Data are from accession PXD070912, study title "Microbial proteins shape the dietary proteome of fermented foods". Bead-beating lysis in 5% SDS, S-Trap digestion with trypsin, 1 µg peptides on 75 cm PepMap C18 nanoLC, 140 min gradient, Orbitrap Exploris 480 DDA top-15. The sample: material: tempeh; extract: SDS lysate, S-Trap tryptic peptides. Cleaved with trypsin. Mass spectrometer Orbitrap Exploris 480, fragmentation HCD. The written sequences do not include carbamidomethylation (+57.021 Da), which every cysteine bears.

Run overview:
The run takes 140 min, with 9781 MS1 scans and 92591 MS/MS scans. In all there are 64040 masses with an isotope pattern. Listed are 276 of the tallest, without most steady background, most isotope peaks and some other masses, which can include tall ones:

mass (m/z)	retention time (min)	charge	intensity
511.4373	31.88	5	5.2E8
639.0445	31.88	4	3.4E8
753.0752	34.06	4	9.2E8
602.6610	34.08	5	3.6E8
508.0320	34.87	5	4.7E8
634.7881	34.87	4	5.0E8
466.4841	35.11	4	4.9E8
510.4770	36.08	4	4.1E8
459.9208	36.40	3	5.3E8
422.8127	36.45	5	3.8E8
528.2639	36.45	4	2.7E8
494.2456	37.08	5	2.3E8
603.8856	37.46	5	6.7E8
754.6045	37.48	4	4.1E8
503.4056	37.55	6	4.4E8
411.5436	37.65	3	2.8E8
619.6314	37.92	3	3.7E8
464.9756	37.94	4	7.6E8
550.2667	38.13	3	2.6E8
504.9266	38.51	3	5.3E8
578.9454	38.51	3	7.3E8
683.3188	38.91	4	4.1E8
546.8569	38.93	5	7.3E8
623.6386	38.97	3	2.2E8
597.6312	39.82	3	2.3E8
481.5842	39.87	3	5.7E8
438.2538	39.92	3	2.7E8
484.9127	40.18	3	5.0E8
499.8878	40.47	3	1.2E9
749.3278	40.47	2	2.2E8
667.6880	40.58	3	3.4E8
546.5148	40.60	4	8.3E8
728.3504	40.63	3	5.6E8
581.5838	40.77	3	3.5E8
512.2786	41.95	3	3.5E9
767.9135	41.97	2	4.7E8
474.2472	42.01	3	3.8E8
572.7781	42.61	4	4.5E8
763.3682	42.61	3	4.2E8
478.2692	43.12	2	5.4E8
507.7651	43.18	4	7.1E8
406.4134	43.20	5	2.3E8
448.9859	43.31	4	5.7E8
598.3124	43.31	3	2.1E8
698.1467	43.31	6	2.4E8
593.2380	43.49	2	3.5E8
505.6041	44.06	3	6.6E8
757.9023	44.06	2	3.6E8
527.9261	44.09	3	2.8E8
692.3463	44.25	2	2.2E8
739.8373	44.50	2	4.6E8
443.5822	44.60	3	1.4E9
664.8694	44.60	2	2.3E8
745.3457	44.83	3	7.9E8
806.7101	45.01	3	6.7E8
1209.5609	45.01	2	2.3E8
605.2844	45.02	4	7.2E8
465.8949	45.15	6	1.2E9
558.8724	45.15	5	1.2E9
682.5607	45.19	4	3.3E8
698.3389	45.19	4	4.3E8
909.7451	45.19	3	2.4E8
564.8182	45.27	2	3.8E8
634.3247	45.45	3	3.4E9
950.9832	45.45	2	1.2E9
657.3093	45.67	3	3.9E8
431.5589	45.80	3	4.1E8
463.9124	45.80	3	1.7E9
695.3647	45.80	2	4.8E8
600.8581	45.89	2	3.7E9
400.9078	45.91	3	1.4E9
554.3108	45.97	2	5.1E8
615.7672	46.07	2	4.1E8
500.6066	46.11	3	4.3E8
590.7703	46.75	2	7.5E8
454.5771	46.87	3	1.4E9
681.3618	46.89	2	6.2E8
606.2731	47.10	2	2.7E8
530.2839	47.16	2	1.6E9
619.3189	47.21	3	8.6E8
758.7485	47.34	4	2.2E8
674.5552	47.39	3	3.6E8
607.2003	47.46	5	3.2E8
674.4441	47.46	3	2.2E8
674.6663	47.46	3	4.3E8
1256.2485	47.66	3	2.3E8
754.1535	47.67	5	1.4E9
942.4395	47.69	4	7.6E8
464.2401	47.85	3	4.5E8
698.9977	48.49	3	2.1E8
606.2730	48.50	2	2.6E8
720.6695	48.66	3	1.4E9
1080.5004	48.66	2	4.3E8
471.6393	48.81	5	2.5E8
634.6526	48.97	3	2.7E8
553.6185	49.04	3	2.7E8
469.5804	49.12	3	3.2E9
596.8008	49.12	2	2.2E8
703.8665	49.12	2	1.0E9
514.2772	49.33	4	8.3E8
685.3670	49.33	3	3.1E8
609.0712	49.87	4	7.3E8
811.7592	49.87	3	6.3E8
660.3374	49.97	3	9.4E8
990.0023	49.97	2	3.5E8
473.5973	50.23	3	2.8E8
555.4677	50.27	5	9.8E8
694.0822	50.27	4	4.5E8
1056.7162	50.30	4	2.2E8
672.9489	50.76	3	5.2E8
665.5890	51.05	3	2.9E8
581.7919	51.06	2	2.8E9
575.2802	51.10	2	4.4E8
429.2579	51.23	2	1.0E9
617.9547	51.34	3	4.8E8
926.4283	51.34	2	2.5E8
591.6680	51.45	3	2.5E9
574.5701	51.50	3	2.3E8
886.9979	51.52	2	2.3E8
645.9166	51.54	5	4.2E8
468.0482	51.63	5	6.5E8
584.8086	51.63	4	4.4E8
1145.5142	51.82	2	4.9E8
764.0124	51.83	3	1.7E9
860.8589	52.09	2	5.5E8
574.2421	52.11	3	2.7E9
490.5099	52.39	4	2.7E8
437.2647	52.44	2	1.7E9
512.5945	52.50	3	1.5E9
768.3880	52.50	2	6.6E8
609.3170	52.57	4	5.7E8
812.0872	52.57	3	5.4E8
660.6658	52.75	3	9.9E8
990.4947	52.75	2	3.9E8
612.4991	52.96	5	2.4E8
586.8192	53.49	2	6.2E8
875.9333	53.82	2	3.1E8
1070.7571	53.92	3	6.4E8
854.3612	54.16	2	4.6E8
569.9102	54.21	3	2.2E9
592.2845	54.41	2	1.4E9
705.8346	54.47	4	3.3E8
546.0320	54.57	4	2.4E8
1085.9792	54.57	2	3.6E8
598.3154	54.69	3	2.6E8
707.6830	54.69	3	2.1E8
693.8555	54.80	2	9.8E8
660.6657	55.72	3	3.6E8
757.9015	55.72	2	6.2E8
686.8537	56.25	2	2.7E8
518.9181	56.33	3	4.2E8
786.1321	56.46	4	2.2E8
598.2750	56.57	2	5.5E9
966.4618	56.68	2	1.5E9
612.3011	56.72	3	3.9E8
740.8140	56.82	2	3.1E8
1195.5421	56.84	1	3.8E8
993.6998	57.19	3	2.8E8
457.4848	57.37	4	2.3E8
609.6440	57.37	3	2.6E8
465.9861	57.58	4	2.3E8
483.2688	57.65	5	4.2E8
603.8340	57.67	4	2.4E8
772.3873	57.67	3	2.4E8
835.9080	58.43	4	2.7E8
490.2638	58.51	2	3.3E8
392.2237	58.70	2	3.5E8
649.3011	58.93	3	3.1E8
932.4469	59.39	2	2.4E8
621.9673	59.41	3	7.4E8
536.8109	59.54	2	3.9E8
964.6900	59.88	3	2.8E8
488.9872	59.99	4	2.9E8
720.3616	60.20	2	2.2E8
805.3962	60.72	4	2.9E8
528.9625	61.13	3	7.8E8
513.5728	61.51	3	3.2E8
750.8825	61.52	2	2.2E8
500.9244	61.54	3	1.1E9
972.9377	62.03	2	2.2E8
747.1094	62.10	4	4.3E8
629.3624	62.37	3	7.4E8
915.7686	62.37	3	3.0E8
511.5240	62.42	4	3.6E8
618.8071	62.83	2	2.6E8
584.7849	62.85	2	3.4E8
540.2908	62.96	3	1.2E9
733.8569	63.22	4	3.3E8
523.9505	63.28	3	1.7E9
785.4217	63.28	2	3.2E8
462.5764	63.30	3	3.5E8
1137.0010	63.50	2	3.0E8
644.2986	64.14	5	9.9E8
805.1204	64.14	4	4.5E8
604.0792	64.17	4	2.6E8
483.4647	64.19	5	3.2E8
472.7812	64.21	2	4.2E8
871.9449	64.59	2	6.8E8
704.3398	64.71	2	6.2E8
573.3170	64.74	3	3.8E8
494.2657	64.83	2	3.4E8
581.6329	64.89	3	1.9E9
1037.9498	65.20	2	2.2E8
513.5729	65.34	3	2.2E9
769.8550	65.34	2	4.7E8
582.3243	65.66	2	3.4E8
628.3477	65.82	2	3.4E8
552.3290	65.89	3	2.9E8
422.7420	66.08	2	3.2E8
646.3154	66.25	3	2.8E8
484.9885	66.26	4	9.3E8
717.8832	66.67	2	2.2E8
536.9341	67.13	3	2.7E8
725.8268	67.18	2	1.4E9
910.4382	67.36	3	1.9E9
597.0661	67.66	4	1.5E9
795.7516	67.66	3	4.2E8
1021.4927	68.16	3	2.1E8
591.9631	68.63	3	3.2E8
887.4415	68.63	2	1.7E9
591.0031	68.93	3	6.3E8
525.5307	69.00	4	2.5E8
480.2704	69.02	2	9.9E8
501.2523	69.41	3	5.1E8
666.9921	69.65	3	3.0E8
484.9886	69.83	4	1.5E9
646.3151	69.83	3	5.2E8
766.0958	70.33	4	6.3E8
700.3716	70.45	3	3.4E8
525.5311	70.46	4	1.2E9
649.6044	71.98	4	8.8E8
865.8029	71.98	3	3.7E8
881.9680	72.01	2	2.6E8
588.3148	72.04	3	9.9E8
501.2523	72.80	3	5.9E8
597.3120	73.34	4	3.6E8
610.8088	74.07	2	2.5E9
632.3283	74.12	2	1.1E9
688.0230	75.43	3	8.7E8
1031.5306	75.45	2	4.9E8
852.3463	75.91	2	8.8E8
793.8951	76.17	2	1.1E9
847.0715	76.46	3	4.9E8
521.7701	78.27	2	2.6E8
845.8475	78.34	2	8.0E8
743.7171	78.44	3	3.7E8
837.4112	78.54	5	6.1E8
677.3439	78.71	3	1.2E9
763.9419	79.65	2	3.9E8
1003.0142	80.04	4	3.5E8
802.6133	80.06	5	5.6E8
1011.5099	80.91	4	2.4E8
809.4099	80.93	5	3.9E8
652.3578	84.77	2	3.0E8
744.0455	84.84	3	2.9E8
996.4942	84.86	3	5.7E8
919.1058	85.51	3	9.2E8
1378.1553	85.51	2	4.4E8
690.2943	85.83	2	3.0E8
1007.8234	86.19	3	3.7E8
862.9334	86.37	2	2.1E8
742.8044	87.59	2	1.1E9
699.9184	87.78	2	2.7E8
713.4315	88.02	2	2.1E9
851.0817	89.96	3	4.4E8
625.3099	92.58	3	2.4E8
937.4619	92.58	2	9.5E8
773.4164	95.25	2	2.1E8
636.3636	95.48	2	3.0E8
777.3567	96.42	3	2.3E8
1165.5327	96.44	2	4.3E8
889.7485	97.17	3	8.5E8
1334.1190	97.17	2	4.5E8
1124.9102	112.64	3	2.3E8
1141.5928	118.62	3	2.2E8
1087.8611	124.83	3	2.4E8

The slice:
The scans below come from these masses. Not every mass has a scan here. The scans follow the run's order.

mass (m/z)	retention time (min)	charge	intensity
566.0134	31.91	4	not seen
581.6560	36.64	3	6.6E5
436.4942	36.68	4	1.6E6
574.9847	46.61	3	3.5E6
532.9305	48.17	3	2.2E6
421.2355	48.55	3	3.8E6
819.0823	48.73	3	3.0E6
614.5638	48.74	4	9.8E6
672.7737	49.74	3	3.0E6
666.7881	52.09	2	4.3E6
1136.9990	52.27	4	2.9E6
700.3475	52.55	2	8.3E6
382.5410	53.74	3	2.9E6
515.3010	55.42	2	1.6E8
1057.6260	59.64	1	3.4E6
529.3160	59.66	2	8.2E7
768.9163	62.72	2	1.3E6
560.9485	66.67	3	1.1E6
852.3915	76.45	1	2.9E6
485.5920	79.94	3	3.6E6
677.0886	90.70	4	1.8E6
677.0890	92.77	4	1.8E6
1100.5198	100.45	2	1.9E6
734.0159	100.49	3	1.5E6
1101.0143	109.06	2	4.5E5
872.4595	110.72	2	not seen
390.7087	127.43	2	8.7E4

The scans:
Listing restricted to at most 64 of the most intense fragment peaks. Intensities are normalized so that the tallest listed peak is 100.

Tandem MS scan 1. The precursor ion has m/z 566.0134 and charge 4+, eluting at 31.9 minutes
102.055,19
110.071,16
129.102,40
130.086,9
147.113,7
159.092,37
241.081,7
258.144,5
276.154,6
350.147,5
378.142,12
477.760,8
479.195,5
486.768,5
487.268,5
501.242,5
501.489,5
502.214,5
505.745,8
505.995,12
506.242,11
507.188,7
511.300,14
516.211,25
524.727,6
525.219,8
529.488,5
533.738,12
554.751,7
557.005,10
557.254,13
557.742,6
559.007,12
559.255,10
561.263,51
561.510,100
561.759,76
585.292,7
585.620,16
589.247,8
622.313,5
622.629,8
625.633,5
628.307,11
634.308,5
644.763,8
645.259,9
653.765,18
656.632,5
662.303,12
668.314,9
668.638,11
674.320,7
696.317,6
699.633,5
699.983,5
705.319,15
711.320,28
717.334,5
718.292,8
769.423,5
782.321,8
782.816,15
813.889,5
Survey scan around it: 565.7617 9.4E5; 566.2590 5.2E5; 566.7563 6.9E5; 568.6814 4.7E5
Ion assignments: immonium E 102.055 | y1-H2O 129.102 | y1-NH3 130.086 | y1 147.113 | y2-H2O 258.144 | y2 276.154 | b5 561.263 | precursor-H2O^4 561.510 | precursor-NH3^4 561.759 | y6 696.317
Sequence: TVSICETCSIAIETTGFDEK - 55%; else other - 45%

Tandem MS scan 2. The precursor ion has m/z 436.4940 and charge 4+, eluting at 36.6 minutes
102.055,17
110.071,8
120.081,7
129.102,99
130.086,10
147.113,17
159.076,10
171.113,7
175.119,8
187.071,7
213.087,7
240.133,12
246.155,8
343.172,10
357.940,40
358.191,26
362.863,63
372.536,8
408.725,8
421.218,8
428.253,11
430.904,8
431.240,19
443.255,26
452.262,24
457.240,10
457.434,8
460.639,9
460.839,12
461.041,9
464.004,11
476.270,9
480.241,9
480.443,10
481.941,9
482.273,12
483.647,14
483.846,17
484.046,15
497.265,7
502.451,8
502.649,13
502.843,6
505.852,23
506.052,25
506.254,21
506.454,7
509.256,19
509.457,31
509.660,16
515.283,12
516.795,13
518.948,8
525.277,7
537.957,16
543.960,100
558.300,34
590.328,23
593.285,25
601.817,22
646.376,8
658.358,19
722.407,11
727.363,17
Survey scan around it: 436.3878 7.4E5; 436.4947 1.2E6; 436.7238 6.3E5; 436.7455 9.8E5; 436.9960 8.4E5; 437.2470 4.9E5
Ion assignments: immonium E 102.055 | y1-H2O 129.102 | y1-NH3 130.086 | y1 147.113 | b2 171.113 | y9^3 372.536 | b4 428.253 | y7-H2O^2 443.255 | y7^2 452.262 | y12^3 481.941 | y12^3+i 482.273 | internal EKEK 515.283 | y14^3 543.960 | y9^2 558.300 | y10^2 601.817 | y5 646.376 | y11^2 658.358 | y12^2 722.407 | internal PDEKEK 727.363
Sequence: IGEKLSPDEKEKIEK - 99%

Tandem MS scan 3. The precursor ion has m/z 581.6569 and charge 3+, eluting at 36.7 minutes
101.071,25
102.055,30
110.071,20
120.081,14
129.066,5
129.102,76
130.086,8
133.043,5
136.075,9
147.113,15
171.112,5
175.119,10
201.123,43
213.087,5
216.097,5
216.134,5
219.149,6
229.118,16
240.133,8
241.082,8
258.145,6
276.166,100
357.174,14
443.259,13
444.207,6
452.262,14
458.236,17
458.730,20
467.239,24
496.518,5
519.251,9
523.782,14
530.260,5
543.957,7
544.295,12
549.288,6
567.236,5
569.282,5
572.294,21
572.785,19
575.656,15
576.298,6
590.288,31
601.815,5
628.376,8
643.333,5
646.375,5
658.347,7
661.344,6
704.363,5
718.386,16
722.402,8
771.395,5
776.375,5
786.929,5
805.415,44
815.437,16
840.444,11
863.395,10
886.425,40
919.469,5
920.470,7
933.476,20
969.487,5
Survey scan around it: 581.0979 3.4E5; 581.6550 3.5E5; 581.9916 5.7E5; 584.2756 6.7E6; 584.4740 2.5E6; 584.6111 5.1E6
The same neutral mass as scan 2, at another charge and at about the same time. Recurring here: that scan's b2, y1, y5, y7^2, y10^2, y12^2 and y14^3.
Ion assignments: immonium E 102.055 | y1-H2O 129.102 | y1-NH3 130.086 | y1 147.113 | b2 171.112 | y2-H2O 258.145 | y7-H2O^2 443.259 | y7^2 452.262 | y14^3 543.957 | y14^3+i 544.295 | precursor-H2O^3 575.656 | y10^2 601.815 | y5 646.375 | y12^2 722.402 | y13^2 786.929 | y14^2 815.437 | b8 840.444 | b9 969.487
Sequence: IGEKLSPDEKEKIEK - 99%

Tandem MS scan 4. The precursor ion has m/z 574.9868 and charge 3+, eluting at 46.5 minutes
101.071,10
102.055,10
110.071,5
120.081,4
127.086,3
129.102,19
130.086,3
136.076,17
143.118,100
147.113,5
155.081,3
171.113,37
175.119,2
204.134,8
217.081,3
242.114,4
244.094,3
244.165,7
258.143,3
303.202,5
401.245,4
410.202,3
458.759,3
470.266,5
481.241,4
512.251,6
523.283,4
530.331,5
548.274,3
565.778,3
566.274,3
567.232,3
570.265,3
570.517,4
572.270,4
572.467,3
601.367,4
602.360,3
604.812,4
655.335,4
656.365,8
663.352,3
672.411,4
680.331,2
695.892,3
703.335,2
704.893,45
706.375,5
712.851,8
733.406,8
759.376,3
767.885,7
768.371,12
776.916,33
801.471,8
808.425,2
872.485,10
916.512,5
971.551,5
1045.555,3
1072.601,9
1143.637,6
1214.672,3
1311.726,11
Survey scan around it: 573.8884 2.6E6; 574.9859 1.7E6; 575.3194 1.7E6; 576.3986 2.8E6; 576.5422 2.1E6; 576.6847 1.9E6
Ion assignments: immonium E 102.055 | internal GP-CO 127.086 | y1-H2O 129.102 | y1-NH3 130.086 | a2 143.118 | y1 147.113 | internal GP 155.081 | b2 171.113 | internal SGP 242.114 | y2 244.165 | b3 258.143 | y5 530.331 | y6 601.367 | y14^2 656.365 | y7 672.411 | y15-H2O^2 695.892 | y15^2 704.893 | y16^2 733.406 | y17^2 776.916 | y9 872.485 | y10 971.551 | y11 1072.601 | y12 1143.637 | y13 1214.672 | y14 1311.726
Sequence: AVSGPPAATVAEAAGTKPK - 99%

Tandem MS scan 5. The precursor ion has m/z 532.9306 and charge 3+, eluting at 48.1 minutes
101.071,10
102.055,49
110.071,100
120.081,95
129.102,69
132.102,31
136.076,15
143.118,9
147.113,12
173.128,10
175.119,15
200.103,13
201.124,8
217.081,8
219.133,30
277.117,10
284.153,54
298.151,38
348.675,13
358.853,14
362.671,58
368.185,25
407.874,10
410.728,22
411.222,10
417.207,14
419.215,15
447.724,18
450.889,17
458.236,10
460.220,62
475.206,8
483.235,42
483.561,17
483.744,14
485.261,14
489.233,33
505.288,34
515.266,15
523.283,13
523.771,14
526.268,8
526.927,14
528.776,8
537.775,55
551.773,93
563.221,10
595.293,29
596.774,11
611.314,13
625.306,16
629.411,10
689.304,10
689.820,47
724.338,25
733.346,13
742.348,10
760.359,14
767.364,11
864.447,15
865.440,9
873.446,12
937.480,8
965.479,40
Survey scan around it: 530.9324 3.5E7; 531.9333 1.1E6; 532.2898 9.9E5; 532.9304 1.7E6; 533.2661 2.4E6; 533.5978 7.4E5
Ion assignments: immonium E 102.055 | immonium H 110.071 | immonium F 120.081 | y1 132.102 | y2-H2O 201.124 | internal ES 217.081 | y2 219.133 | internal FE 277.117 | b5^2 298.151 | b6^2 362.671 | b7^2 419.215 | b8^2 447.724 | b4 458.236 | precursor-H2O^3 526.927 | b10^2 551.773 | b5 595.293 | b11^2 625.306 | b6 724.338 | b13^2 733.346 | y7-H2O 742.348 | y7 760.359 | y8 873.446 | a9 937.480 | b9 965.479
Sequence: ARETHELGAHFESL - 99%

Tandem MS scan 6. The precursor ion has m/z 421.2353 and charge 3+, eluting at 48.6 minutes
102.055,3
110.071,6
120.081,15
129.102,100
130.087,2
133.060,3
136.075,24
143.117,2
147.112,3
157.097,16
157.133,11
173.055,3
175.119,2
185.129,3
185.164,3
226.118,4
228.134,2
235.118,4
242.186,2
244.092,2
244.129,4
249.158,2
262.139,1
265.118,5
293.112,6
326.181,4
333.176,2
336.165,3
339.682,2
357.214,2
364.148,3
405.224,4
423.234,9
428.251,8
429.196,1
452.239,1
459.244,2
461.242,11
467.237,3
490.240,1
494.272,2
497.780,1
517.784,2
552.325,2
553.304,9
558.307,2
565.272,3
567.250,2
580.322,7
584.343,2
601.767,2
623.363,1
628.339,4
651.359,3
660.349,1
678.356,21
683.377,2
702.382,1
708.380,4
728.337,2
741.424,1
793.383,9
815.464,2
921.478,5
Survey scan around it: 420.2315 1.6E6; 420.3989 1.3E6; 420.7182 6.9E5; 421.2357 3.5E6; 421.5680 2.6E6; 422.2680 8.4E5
Ion assignments: immonium H 110.071 | a2 129.102 | b2 157.097 | internal AI-CO 157.133 | internal AI 185.129 | b3 228.134 | internal PH 235.118 | internal IK 242.186 | internal KD 244.129 | y3 326.181 | y7^2 339.682 | internal IKD 357.214 | y4-H2O 405.224 | y4 423.234 | internal AIKD 428.251 | y9-H2O^2 452.239 | y9^2 461.242 | internal PSAPH 490.240 | y5 494.272 | y10^2 517.784 | y11^2 553.304 | b6 584.343 | y7-H2O 660.349 | y7 678.356 | y8 793.383 | y9 921.478
Sequence: GVAIKDPSAPHGL - 99%

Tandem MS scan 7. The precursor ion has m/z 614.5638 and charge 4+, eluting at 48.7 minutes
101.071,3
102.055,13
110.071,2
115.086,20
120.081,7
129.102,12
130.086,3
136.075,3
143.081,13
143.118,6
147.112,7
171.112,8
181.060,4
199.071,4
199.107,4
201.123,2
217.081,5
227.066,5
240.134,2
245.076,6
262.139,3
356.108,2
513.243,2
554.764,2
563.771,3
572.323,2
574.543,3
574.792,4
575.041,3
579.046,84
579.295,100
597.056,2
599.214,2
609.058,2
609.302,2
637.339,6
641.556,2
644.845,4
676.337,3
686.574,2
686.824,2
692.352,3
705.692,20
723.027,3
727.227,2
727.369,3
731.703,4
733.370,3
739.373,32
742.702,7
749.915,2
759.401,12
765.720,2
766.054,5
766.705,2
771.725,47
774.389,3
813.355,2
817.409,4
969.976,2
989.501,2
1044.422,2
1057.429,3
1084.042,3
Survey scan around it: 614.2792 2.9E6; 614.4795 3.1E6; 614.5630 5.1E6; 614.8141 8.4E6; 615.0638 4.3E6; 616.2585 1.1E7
Ion assignments: immonium Q 101.071 | immonium E 102.055 | a2 115.086 | y1-H2O 129.102 | y1-NH3 130.086 | b2 143.081 | y1 147.112 | b3 240.134 | y2 262.139 | y20^4 579.046 | y20^4+i 579.295 | y11^2 644.845 | y18^3 705.692 | y19^3 739.373 | y13^2 749.915 | y20^3 771.725 | y8 989.501
Sequence: AAPTGNERCPLTVVQSRNELDK - 90%

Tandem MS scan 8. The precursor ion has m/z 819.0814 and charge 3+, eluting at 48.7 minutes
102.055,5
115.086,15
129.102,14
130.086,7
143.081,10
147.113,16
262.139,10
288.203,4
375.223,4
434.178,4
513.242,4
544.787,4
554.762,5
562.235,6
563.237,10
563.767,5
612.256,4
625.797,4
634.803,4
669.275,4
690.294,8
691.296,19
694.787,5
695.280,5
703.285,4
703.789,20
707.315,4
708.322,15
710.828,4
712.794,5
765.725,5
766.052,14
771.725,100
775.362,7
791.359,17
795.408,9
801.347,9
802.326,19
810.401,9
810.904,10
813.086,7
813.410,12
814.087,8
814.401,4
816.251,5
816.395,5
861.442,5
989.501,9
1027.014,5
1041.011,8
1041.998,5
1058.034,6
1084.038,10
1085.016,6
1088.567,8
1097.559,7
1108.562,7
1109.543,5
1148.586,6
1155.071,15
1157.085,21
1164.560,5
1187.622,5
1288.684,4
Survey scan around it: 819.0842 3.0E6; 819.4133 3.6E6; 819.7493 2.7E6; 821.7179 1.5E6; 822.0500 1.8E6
The same neutral mass as scan 7, at another charge and at about the same time. Shared peaks include that scan's b2, y1, y2, y8 and y20^3.
Ion assignments: immonium E 102.055 | a2 115.086 | y1-H2O 129.102 | y1-NH3 130.086 | b2 143.081 | y1 147.113 | y2 262.139 | y3 375.223 | y9^2 544.787 | b12-H2O^2 625.797 | b12^2 634.803 | y20^3 771.725 | y21^3 795.408 | precursor-H2O^3 813.086 | precursor-NH3^3 813.410 | y7 861.442 | y8 989.501 | b19^2 1041.011 | y18^2 1058.034 | y9 1088.567 | b20^2 1097.559 | y19^2 1108.562 | b21^2 1155.071 | y20^2 1157.085 | y11 1288.684
Sequence: AAPTGNERCPLTVVQSRNELDK - 99%

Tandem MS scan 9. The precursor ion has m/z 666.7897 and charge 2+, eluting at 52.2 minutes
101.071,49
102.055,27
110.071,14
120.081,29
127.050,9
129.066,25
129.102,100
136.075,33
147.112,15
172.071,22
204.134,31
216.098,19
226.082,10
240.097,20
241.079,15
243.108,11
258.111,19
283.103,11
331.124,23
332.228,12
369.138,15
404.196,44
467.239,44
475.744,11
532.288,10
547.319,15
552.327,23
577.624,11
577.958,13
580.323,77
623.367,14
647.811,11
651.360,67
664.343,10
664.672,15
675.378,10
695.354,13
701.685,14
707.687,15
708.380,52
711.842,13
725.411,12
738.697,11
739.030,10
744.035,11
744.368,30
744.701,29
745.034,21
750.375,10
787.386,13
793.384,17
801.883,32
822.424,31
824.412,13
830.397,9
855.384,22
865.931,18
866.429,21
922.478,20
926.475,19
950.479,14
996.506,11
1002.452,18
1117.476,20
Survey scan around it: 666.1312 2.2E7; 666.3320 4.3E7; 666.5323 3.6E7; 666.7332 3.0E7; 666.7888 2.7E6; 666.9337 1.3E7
Ion assignments: immonium F 120.081 | y1-H2O 129.102 | immonium Y 136.075 | y1 147.112 | b2 216.098 | b3 331.124 | y3 404.196 | y4 532.288 | y5 695.354 | y6 855.384 | y7 1002.452 | y8 1117.476
Sequence: TNDFCYKPCK - 99%

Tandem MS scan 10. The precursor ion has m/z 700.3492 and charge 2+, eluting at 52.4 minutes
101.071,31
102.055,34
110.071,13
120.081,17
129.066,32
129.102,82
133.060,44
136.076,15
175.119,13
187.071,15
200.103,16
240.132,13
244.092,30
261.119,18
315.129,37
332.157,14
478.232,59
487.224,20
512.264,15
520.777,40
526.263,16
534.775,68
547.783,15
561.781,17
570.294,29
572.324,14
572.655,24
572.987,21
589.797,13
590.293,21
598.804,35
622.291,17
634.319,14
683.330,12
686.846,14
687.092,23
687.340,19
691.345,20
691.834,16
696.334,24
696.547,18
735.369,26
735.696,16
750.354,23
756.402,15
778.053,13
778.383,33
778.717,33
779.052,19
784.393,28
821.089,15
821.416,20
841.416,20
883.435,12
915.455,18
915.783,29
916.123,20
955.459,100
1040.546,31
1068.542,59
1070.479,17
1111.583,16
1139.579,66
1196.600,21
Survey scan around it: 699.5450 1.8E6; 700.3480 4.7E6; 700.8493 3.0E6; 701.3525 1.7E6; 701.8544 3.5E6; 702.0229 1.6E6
Ion assignments: internal AG-CO 101.071 | internal AG 129.066 | y1 133.060 | y2-NH3 187.071 | internal AGA 200.103 | y3-NH3 244.092 | y3 261.119 | y4-NH3 315.129 | y4 332.157 | b9^2 478.232 | b4 487.224 | b10-NH3^2 526.263 | b10^2 534.775 | b11-NH3^2 561.781 | b11^2 570.294 | b12-H2O^2 589.797 | b12-NH3^2 590.293 | b12^2 598.804 | b13^2 634.319 | precursor-H2O^2 691.345 | precursor-NH3^2 691.834 | a7 756.402 | b7 784.393 | b8 841.416 | b9 955.459 | a10 1040.546 | b10 1068.542 | a11 1111.583 | b11 1139.579 | b12 1196.600
Sequence: TNDRPSIGNLAGAN - 99%

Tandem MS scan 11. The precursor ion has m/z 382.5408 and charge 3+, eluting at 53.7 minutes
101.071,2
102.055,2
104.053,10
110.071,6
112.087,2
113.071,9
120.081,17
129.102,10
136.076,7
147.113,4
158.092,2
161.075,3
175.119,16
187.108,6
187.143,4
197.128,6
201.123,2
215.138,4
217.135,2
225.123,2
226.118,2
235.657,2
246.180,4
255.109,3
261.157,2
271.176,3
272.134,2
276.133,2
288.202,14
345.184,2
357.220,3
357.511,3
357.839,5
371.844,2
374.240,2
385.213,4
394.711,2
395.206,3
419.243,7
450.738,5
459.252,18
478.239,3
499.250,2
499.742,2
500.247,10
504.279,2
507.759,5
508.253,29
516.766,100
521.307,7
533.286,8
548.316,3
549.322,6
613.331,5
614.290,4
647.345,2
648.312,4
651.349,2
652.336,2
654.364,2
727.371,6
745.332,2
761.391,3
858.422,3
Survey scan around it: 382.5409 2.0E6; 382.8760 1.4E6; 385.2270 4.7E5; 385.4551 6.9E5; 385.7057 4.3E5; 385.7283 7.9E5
Ion assignments: immonium M 104.053 | immonium R-NH3 112.087 | y1-NH3 158.092 | y1 175.119 | a2 201.123 | y2-NH3 271.176 | internal DR 272.134 | y2 288.202 | a3 357.220 | y3 419.243 | y7-NH3^2 450.738 | y7^2 459.252 | internal DRLD 500.247 | y8-H2O^2 507.759 | y8-NH3^2 508.253 | y8^2 516.766 | y4 533.286 | b5 613.331 | y5 648.312 | b6 727.371 | y6 761.391
Sequence: IDRLDNMLR - 99%

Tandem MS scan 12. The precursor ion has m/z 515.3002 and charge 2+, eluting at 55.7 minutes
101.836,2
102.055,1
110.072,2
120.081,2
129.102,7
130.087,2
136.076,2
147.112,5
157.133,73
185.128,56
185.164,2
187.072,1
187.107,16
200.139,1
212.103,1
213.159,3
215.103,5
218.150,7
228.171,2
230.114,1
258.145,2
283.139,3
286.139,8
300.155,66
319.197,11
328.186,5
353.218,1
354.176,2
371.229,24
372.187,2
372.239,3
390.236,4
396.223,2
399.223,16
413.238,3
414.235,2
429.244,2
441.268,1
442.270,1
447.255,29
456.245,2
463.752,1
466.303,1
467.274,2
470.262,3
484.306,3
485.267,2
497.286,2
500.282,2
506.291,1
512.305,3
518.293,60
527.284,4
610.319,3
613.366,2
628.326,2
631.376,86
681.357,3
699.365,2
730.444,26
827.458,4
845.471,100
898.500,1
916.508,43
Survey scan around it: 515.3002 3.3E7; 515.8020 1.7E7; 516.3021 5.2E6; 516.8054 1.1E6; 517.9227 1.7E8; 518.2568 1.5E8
Ion assignments: y1-H2O 129.102 | y1-NH3 130.087 | y1 147.112 | a2 157.133 | b2 185.128 | internal VL-CO 185.164 | internal AD 187.072 | internal DV-CO 187.107 | y2-H2O 200.139 | internal GAT-H2O 212.103 | internal VL 213.159 | internal DV 215.103 | y2 218.150 | internal GAT 230.114 | internal ADV 286.139 | b3 300.155 | y3 319.197 | internal DVL 328.186 | a4 371.229 | y4 390.236 | b4 399.223 | y9-H2O^2 414.235 | y5-H2O 429.244 | y5 447.255 | y6-H2O 500.282 | precursor-H2O^2 506.291 | b5 512.305 | y6 518.293 | y7-H2O 613.366 | y7 631.376 | y8 730.444 | y9-H2O 827.458 | y9 845.471 | y10-H2O 898.500 | y10 916.508
Sequence: LADVLAGATAK - 75%; else other - 25%

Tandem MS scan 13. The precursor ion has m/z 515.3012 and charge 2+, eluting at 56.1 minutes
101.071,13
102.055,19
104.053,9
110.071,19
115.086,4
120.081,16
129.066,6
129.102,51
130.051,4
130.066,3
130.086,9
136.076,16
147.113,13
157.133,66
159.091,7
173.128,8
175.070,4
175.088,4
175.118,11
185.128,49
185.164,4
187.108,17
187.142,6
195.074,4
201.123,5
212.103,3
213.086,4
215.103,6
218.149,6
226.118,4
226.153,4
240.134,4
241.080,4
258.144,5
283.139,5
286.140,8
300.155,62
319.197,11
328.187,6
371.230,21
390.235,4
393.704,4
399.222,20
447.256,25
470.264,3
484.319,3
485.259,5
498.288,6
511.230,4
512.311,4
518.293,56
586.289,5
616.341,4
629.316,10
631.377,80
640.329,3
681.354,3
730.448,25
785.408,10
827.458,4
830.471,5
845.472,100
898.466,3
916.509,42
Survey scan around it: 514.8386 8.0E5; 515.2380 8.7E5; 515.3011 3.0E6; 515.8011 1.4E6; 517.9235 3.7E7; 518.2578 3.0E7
Ion assignments: internal AG-CO 101.071 | internal AG 129.066 | y1-H2O 129.102 | y1-NH3 130.086 | y1 147.113 | a2 157.133 | b2 185.128 | internal DV-CO 187.108 | y2-NH3 201.123 | internal DV 215.103 | y2 218.149 | internal ADV 286.140 | b3 300.155 | y3 319.197 | internal DVL 328.187 | a4 371.230 | y4 390.235 | b4 399.222 | y5 447.256 | b5 512.311 | y6 518.293 | y7 631.377 | y8 730.448 | y9-H2O 827.458 | y9 845.472 | y10 916.509
Sequence: LADVLAGATAK - 75%; else other - 25%

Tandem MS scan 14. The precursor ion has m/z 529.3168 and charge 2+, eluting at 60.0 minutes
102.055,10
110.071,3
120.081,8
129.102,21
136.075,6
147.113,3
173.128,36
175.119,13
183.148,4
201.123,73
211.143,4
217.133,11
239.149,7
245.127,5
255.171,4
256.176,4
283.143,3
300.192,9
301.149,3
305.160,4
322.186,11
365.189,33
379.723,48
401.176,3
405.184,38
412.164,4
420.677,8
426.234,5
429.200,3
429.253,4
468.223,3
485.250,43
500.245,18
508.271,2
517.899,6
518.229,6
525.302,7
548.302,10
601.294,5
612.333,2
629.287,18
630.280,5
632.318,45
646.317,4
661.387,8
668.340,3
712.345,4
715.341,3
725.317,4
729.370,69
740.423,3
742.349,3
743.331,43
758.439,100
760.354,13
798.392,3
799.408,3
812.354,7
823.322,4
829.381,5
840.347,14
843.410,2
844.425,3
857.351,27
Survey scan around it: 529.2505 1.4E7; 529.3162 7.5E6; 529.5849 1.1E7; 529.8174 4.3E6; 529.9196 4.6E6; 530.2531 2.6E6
Ion assignments: y1-H2O 129.102 | y1 147.113 | a2 173.128 | b2 201.123 | b3 300.192 | y7^2 379.723 | internal PLSQ 426.234 | y8^2 429.253 | internal PLSQV 525.302 | y5 548.302 | internal PLSQVS 612.333 | y6 661.387 | y7-H2O 740.423 | y7 758.439
Sequence: SLVPLSQVSK - 98%
Likely co-fragmented peptide: VREDENNPFYFR, 3+, precursor 529.25. Ions: y1 175.119 | b2 256.176 | y2 322.186 | y3 485.250 | b4 500.245 | b5 629.287 | y4 632.318 | y5 729.370 | b6 743.331 | y6 843.410

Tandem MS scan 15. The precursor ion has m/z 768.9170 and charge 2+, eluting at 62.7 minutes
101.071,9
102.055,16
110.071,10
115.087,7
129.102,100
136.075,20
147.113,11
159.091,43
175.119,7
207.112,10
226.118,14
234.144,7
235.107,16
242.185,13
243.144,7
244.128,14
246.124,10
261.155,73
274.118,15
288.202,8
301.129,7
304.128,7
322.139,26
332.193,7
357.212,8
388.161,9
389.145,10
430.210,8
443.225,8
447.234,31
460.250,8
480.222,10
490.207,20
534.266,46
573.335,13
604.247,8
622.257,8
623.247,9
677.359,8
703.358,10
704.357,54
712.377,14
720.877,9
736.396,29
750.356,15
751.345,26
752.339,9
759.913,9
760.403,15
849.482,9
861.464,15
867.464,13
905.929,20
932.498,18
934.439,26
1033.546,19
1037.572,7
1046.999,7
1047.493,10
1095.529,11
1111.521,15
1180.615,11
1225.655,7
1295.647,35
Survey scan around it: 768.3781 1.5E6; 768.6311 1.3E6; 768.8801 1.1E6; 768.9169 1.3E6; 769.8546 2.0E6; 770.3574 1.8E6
Ion assignments: no ion series assigned
Sequence: no peptide assigned

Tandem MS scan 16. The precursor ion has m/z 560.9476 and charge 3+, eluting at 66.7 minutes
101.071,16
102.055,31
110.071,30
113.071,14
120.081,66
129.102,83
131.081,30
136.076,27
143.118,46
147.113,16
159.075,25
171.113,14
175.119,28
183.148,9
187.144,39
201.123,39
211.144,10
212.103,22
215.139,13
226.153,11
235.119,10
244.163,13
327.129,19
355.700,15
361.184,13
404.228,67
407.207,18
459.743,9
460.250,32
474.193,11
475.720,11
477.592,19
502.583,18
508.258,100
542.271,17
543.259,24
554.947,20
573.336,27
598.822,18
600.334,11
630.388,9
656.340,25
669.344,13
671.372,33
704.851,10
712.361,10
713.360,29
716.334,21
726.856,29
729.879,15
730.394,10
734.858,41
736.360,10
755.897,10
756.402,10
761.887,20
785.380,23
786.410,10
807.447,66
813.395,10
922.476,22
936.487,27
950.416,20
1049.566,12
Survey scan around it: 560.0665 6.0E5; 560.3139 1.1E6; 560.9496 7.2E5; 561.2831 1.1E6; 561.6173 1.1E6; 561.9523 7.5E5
Ion assignments: immonium E 102.055 | immonium H 110.071 | immonium F 120.081 | a2 131.081 | b2 159.075 | y1 175.119 | internal PND 327.129 | y6^2 355.700 | y3 361.184 | y7^2 404.228 | y8-H2O^2 459.743 | y4 460.250 | y13^3 508.258 | precursor-H2O^3 554.947 | y5 573.336 | y10^2 598.822 | y11^2 656.340 | y12-NH3^2 704.851 | y12^2 713.360 | y13^2 761.887 | y7 807.447 | y8 936.487 | y9 1049.566
Sequence: GTPNDFLEPHIVGER - 99%

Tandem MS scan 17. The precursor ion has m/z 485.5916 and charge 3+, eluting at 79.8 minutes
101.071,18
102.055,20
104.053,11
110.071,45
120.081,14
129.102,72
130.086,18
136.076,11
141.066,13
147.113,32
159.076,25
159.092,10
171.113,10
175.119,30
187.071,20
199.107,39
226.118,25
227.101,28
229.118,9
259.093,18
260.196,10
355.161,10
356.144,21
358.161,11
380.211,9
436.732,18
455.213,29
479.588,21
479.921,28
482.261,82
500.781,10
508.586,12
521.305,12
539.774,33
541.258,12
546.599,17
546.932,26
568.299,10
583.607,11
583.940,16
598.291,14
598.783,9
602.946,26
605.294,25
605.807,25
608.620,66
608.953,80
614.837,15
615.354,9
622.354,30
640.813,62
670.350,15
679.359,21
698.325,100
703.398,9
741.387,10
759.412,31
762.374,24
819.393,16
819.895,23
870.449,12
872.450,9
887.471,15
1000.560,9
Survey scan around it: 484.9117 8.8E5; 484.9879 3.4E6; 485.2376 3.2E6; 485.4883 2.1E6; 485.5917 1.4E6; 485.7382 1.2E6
Ion assignments: immonium Q 101.071 | immonium E 102.055 | immonium H 110.071 | immonium F 120.081 | y1-H2O 129.102 | y1-NH3 130.086 | y1 147.113 | a2 199.107 | b2 227.101 | y2 260.196 | b3 356.144 | internal EEV 358.161 | y6^2 380.211 | b4 455.213 | precursor-H2O^3 479.588 | precursor-NH3^3 479.921 | y8^2 500.781 | y4 521.305 | b5 568.299 | b10^2 598.291 | y10^2 614.837 | y5 622.354 | y11-H2O^2 670.350 | y11^2 679.359 | y6 759.412 | y7-NH3 870.449 | y7 887.471 | y8 1000.560
Sequence: PEEVIQHTFNLK - 99%

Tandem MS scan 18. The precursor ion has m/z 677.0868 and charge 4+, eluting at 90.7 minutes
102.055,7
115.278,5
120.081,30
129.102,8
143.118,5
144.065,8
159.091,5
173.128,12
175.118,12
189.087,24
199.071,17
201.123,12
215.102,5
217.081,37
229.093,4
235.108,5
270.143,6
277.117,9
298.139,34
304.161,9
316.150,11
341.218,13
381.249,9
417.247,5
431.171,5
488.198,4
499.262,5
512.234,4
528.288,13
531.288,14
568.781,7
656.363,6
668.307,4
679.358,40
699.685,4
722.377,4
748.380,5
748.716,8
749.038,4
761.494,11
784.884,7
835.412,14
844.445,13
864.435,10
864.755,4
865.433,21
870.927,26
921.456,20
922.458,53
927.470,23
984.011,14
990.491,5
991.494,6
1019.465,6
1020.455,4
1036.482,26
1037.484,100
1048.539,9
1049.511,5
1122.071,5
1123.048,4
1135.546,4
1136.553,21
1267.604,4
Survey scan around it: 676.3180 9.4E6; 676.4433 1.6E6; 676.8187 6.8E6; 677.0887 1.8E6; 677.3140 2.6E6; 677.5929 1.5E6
Ion assignments: immonium E 102.055 | immonium F 120.081 | a2 173.128 | y1 175.118 | b2 201.123 | b3-H2O 298.139 | b3 316.150 | y20^3 748.380 | y20^3+i 748.716 | y14^2 784.884 | y15^2 835.412 | y23^3 864.755 | y16^2 870.927 | y17^2 927.470 | y18^2 984.011 | y19^2 1048.539 | y20^2 1122.071 | b20^2 1136.553
Sequence: LSDFFEILATSEDRDGKTFVSTAR - 90%
Likely co-fragmented peptide: DTVDGWFNIER, 2+, precursor 676.32. Ions: b2 217.081 | y2 304.161 | y3 417.247 | b5 488.198 | y4 531.288 | y6 864.435 | y7 921.456 | y8 1036.482 | y9 1135.546

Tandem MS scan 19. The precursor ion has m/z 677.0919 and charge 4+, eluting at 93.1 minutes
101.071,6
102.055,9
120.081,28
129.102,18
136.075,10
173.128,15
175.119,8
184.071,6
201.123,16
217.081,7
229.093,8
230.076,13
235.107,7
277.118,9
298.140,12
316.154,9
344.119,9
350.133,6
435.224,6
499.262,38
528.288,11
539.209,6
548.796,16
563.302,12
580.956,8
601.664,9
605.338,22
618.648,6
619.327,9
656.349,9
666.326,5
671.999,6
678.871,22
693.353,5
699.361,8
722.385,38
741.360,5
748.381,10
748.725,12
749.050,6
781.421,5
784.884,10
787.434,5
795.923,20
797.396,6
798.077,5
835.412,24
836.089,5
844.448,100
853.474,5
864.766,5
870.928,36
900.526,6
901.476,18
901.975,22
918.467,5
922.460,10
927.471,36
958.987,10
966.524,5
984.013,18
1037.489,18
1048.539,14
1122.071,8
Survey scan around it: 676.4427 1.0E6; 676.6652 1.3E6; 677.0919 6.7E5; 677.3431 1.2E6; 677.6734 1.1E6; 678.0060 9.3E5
Same precursor as scan 18, but 2 min later. Shared peaks include scan 18's y15^2, y16^2, y17^2, y18^2, y19^2, y20^2, y20^3 and y23^3.
Ion assignments: immonium E 102.055 | immonium F 120.081 | a2 173.128 | y1 175.119 | b2 201.123 | b3-H2O 298.140 | b3 316.154 | internal SDF 350.133 | internal TFVS 435.224 | y16^3 580.956 | y17^3 618.648 | y11^2 619.327 | y18^3 656.349 | y19^3 699.361 | y13^2 741.360 | y20^3 748.381 | y7 781.421 | y14^2 784.884 | y21^3 797.396 | y15^2 835.412 | y23^3 864.766 | y16^2 870.928 | y17-H2O^2 918.467 | y17^2 927.471 | y9 966.524 | y18^2 984.013 | y19^2 1048.539 | y20^2 1122.071
Sequence: LSDFFEILATSEDRDGKTFVSTAR - 99%

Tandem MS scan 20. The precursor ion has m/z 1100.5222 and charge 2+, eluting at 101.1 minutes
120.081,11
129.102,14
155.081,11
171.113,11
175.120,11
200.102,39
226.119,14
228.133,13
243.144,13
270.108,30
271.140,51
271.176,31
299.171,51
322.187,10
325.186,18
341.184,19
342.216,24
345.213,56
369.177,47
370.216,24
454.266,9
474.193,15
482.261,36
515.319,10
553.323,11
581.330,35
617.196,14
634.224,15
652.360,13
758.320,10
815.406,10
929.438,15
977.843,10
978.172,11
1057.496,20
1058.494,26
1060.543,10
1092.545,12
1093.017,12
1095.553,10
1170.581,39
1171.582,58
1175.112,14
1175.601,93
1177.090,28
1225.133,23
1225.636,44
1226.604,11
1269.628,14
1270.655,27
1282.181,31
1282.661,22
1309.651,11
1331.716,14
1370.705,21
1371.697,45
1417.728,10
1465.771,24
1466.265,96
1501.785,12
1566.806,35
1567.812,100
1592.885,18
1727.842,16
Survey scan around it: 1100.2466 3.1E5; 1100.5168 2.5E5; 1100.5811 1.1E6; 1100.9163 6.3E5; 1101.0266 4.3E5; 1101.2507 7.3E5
Ion assignments: immonium F 120.081 | y1 175.120 | y2 322.187 | b5 474.193 | b6-NH3 617.196 | b6 634.224 | y7 929.438 | y8 1057.496 | y8+i 1058.494 | y9 1170.581 | y11 1370.705 | y13 1566.806
Sequence: TGNSNCPVTVLQDYSEIFR - 90%

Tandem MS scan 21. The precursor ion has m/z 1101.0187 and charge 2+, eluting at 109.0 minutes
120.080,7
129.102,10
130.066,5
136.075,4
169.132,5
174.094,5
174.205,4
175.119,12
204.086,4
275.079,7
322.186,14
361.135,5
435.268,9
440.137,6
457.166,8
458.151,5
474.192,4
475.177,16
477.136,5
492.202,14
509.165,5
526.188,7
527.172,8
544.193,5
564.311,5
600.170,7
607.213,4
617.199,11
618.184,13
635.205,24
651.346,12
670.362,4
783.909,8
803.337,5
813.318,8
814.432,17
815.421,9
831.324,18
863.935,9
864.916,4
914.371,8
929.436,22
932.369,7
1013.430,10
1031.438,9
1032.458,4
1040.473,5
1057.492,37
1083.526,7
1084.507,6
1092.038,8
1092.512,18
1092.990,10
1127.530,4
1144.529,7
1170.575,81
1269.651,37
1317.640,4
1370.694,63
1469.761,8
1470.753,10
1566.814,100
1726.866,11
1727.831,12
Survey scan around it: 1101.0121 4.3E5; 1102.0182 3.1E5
Compared with scan 20, this peptide measures about 0.99 Da heavier. Shared peaks include that scan's y1, y2, y7, y8, y9, y11 and y13. Moved by the same mass: scan 20's b5 to 475.177, b6 to 635.205.
Ion assignments: immonium F 120.080 | immonium Y 136.075 | y1 175.119 | internal NC 275.079 | y2 322.186 | b4 361.135 | y3 435.268 | b5-H2O 457.166 | b5-NH3 458.151 | b5 475.177 | internal N(deam)SNC 477.136 | y4 564.311 | a6 607.213 | b6-H2O 617.199 | b6-NH3 618.184 | b6 635.205 | y5 651.346 | y13^2 783.909 | a8 803.337 | b8-H2O 813.318 | b8 831.324 | b9-H2O 914.371 | y7 929.436 | b9 932.369 | b10-H2O 1013.430 | b10 1031.438 | y8-NH3 1040.473 | y8 1057.492 | b11 1144.529 | y9 1170.575 | y10 1269.651 | y11 1370.694 | y12 1469.761 | y12+i 1470.753 | y13 1566.814
Sequence: TGN(deam)SNCPVTVLQDYSEIFR - 95%

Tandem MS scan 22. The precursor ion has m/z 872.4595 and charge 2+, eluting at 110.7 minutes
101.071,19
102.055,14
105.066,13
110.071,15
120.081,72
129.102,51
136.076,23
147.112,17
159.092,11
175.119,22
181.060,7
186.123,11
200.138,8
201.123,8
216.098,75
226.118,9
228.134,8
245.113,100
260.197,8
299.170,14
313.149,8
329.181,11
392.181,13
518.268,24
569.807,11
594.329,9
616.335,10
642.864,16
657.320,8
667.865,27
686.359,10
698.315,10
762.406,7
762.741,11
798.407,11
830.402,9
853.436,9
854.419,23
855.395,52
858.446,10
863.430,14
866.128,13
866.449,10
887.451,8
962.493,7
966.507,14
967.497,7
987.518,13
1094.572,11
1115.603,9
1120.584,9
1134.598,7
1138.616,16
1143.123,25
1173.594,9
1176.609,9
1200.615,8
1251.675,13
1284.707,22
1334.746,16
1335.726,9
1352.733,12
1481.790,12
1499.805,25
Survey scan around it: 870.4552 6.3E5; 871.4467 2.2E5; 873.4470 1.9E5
Ion assignments: immonium Q 101.071 | immonium E 102.055 | immonium H 110.071 | immonium F 120.081 | y2 245.113 | y3 392.181 | b10^2 569.807 | b5 657.320 | b12-H2O^2 667.865 | y12^2 686.359 | b8 966.507 | b10-H2O 1120.584 | b10 1138.616 | b11 1251.675 | b12-H2O 1334.746 | b12-NH3 1335.726 | b12 1352.733 | b13-H2O 1481.790 | b13 1499.805
Sequence: FPQFHPLVTALTFPE - 98%

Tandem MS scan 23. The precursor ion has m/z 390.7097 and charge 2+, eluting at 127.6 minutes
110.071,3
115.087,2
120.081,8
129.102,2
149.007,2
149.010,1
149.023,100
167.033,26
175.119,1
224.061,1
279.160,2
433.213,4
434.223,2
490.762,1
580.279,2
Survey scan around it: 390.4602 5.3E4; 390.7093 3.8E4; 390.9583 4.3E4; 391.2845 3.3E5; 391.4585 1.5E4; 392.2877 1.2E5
Ion assignments: immonium H 110.071 | y1 175.119
Sequence: KDHPGAR - 30%; else other - 70%

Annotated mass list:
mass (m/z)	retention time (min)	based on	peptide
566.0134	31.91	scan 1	TVSICETCSIAIETTGFDEK (uncertain)
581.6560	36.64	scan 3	IGEKLSPDEKEKIEK
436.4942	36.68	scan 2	IGEKLSPDEKEKIEK
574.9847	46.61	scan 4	AVSGPPAATVAEAAGTKPK
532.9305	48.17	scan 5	ARETHELGAHFESL
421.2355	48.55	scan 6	GVAIKDPSAPHGL
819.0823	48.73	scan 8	AAPTGNERCPLTVVQSRNELDK
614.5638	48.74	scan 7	AAPTGNERCPLTVVQSRNELDK
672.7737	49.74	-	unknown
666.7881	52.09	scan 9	TNDFCYKPCK
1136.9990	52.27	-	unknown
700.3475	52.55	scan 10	TNDRPSIGNLAGAN
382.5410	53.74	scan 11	IDRLDNMLR
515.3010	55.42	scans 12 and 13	LADVLAGATAK (uncertain)
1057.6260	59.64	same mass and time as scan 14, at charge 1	SLVPLSQVSK
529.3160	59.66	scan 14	SLVPLSQVSK
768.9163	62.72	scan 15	unknown
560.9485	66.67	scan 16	GTPNDFLEPHIVGER
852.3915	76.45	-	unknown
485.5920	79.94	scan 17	PEEVIQHTFNLK
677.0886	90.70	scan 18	LSDFFEILATSEDRDGKTFVSTAR
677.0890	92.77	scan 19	LSDFFEILATSEDRDGKTFVSTAR
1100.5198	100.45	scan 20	TGNSNCPVTVLQDYSEIFR
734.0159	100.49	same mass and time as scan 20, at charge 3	TGNSNCPVTVLQDYSEIFR
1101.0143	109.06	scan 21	TGN(deam)SNCPVTVLQDYSEIFR
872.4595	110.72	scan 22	FPQFHPLVTALTFPE
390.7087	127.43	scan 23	KDHPGAR (only a guess)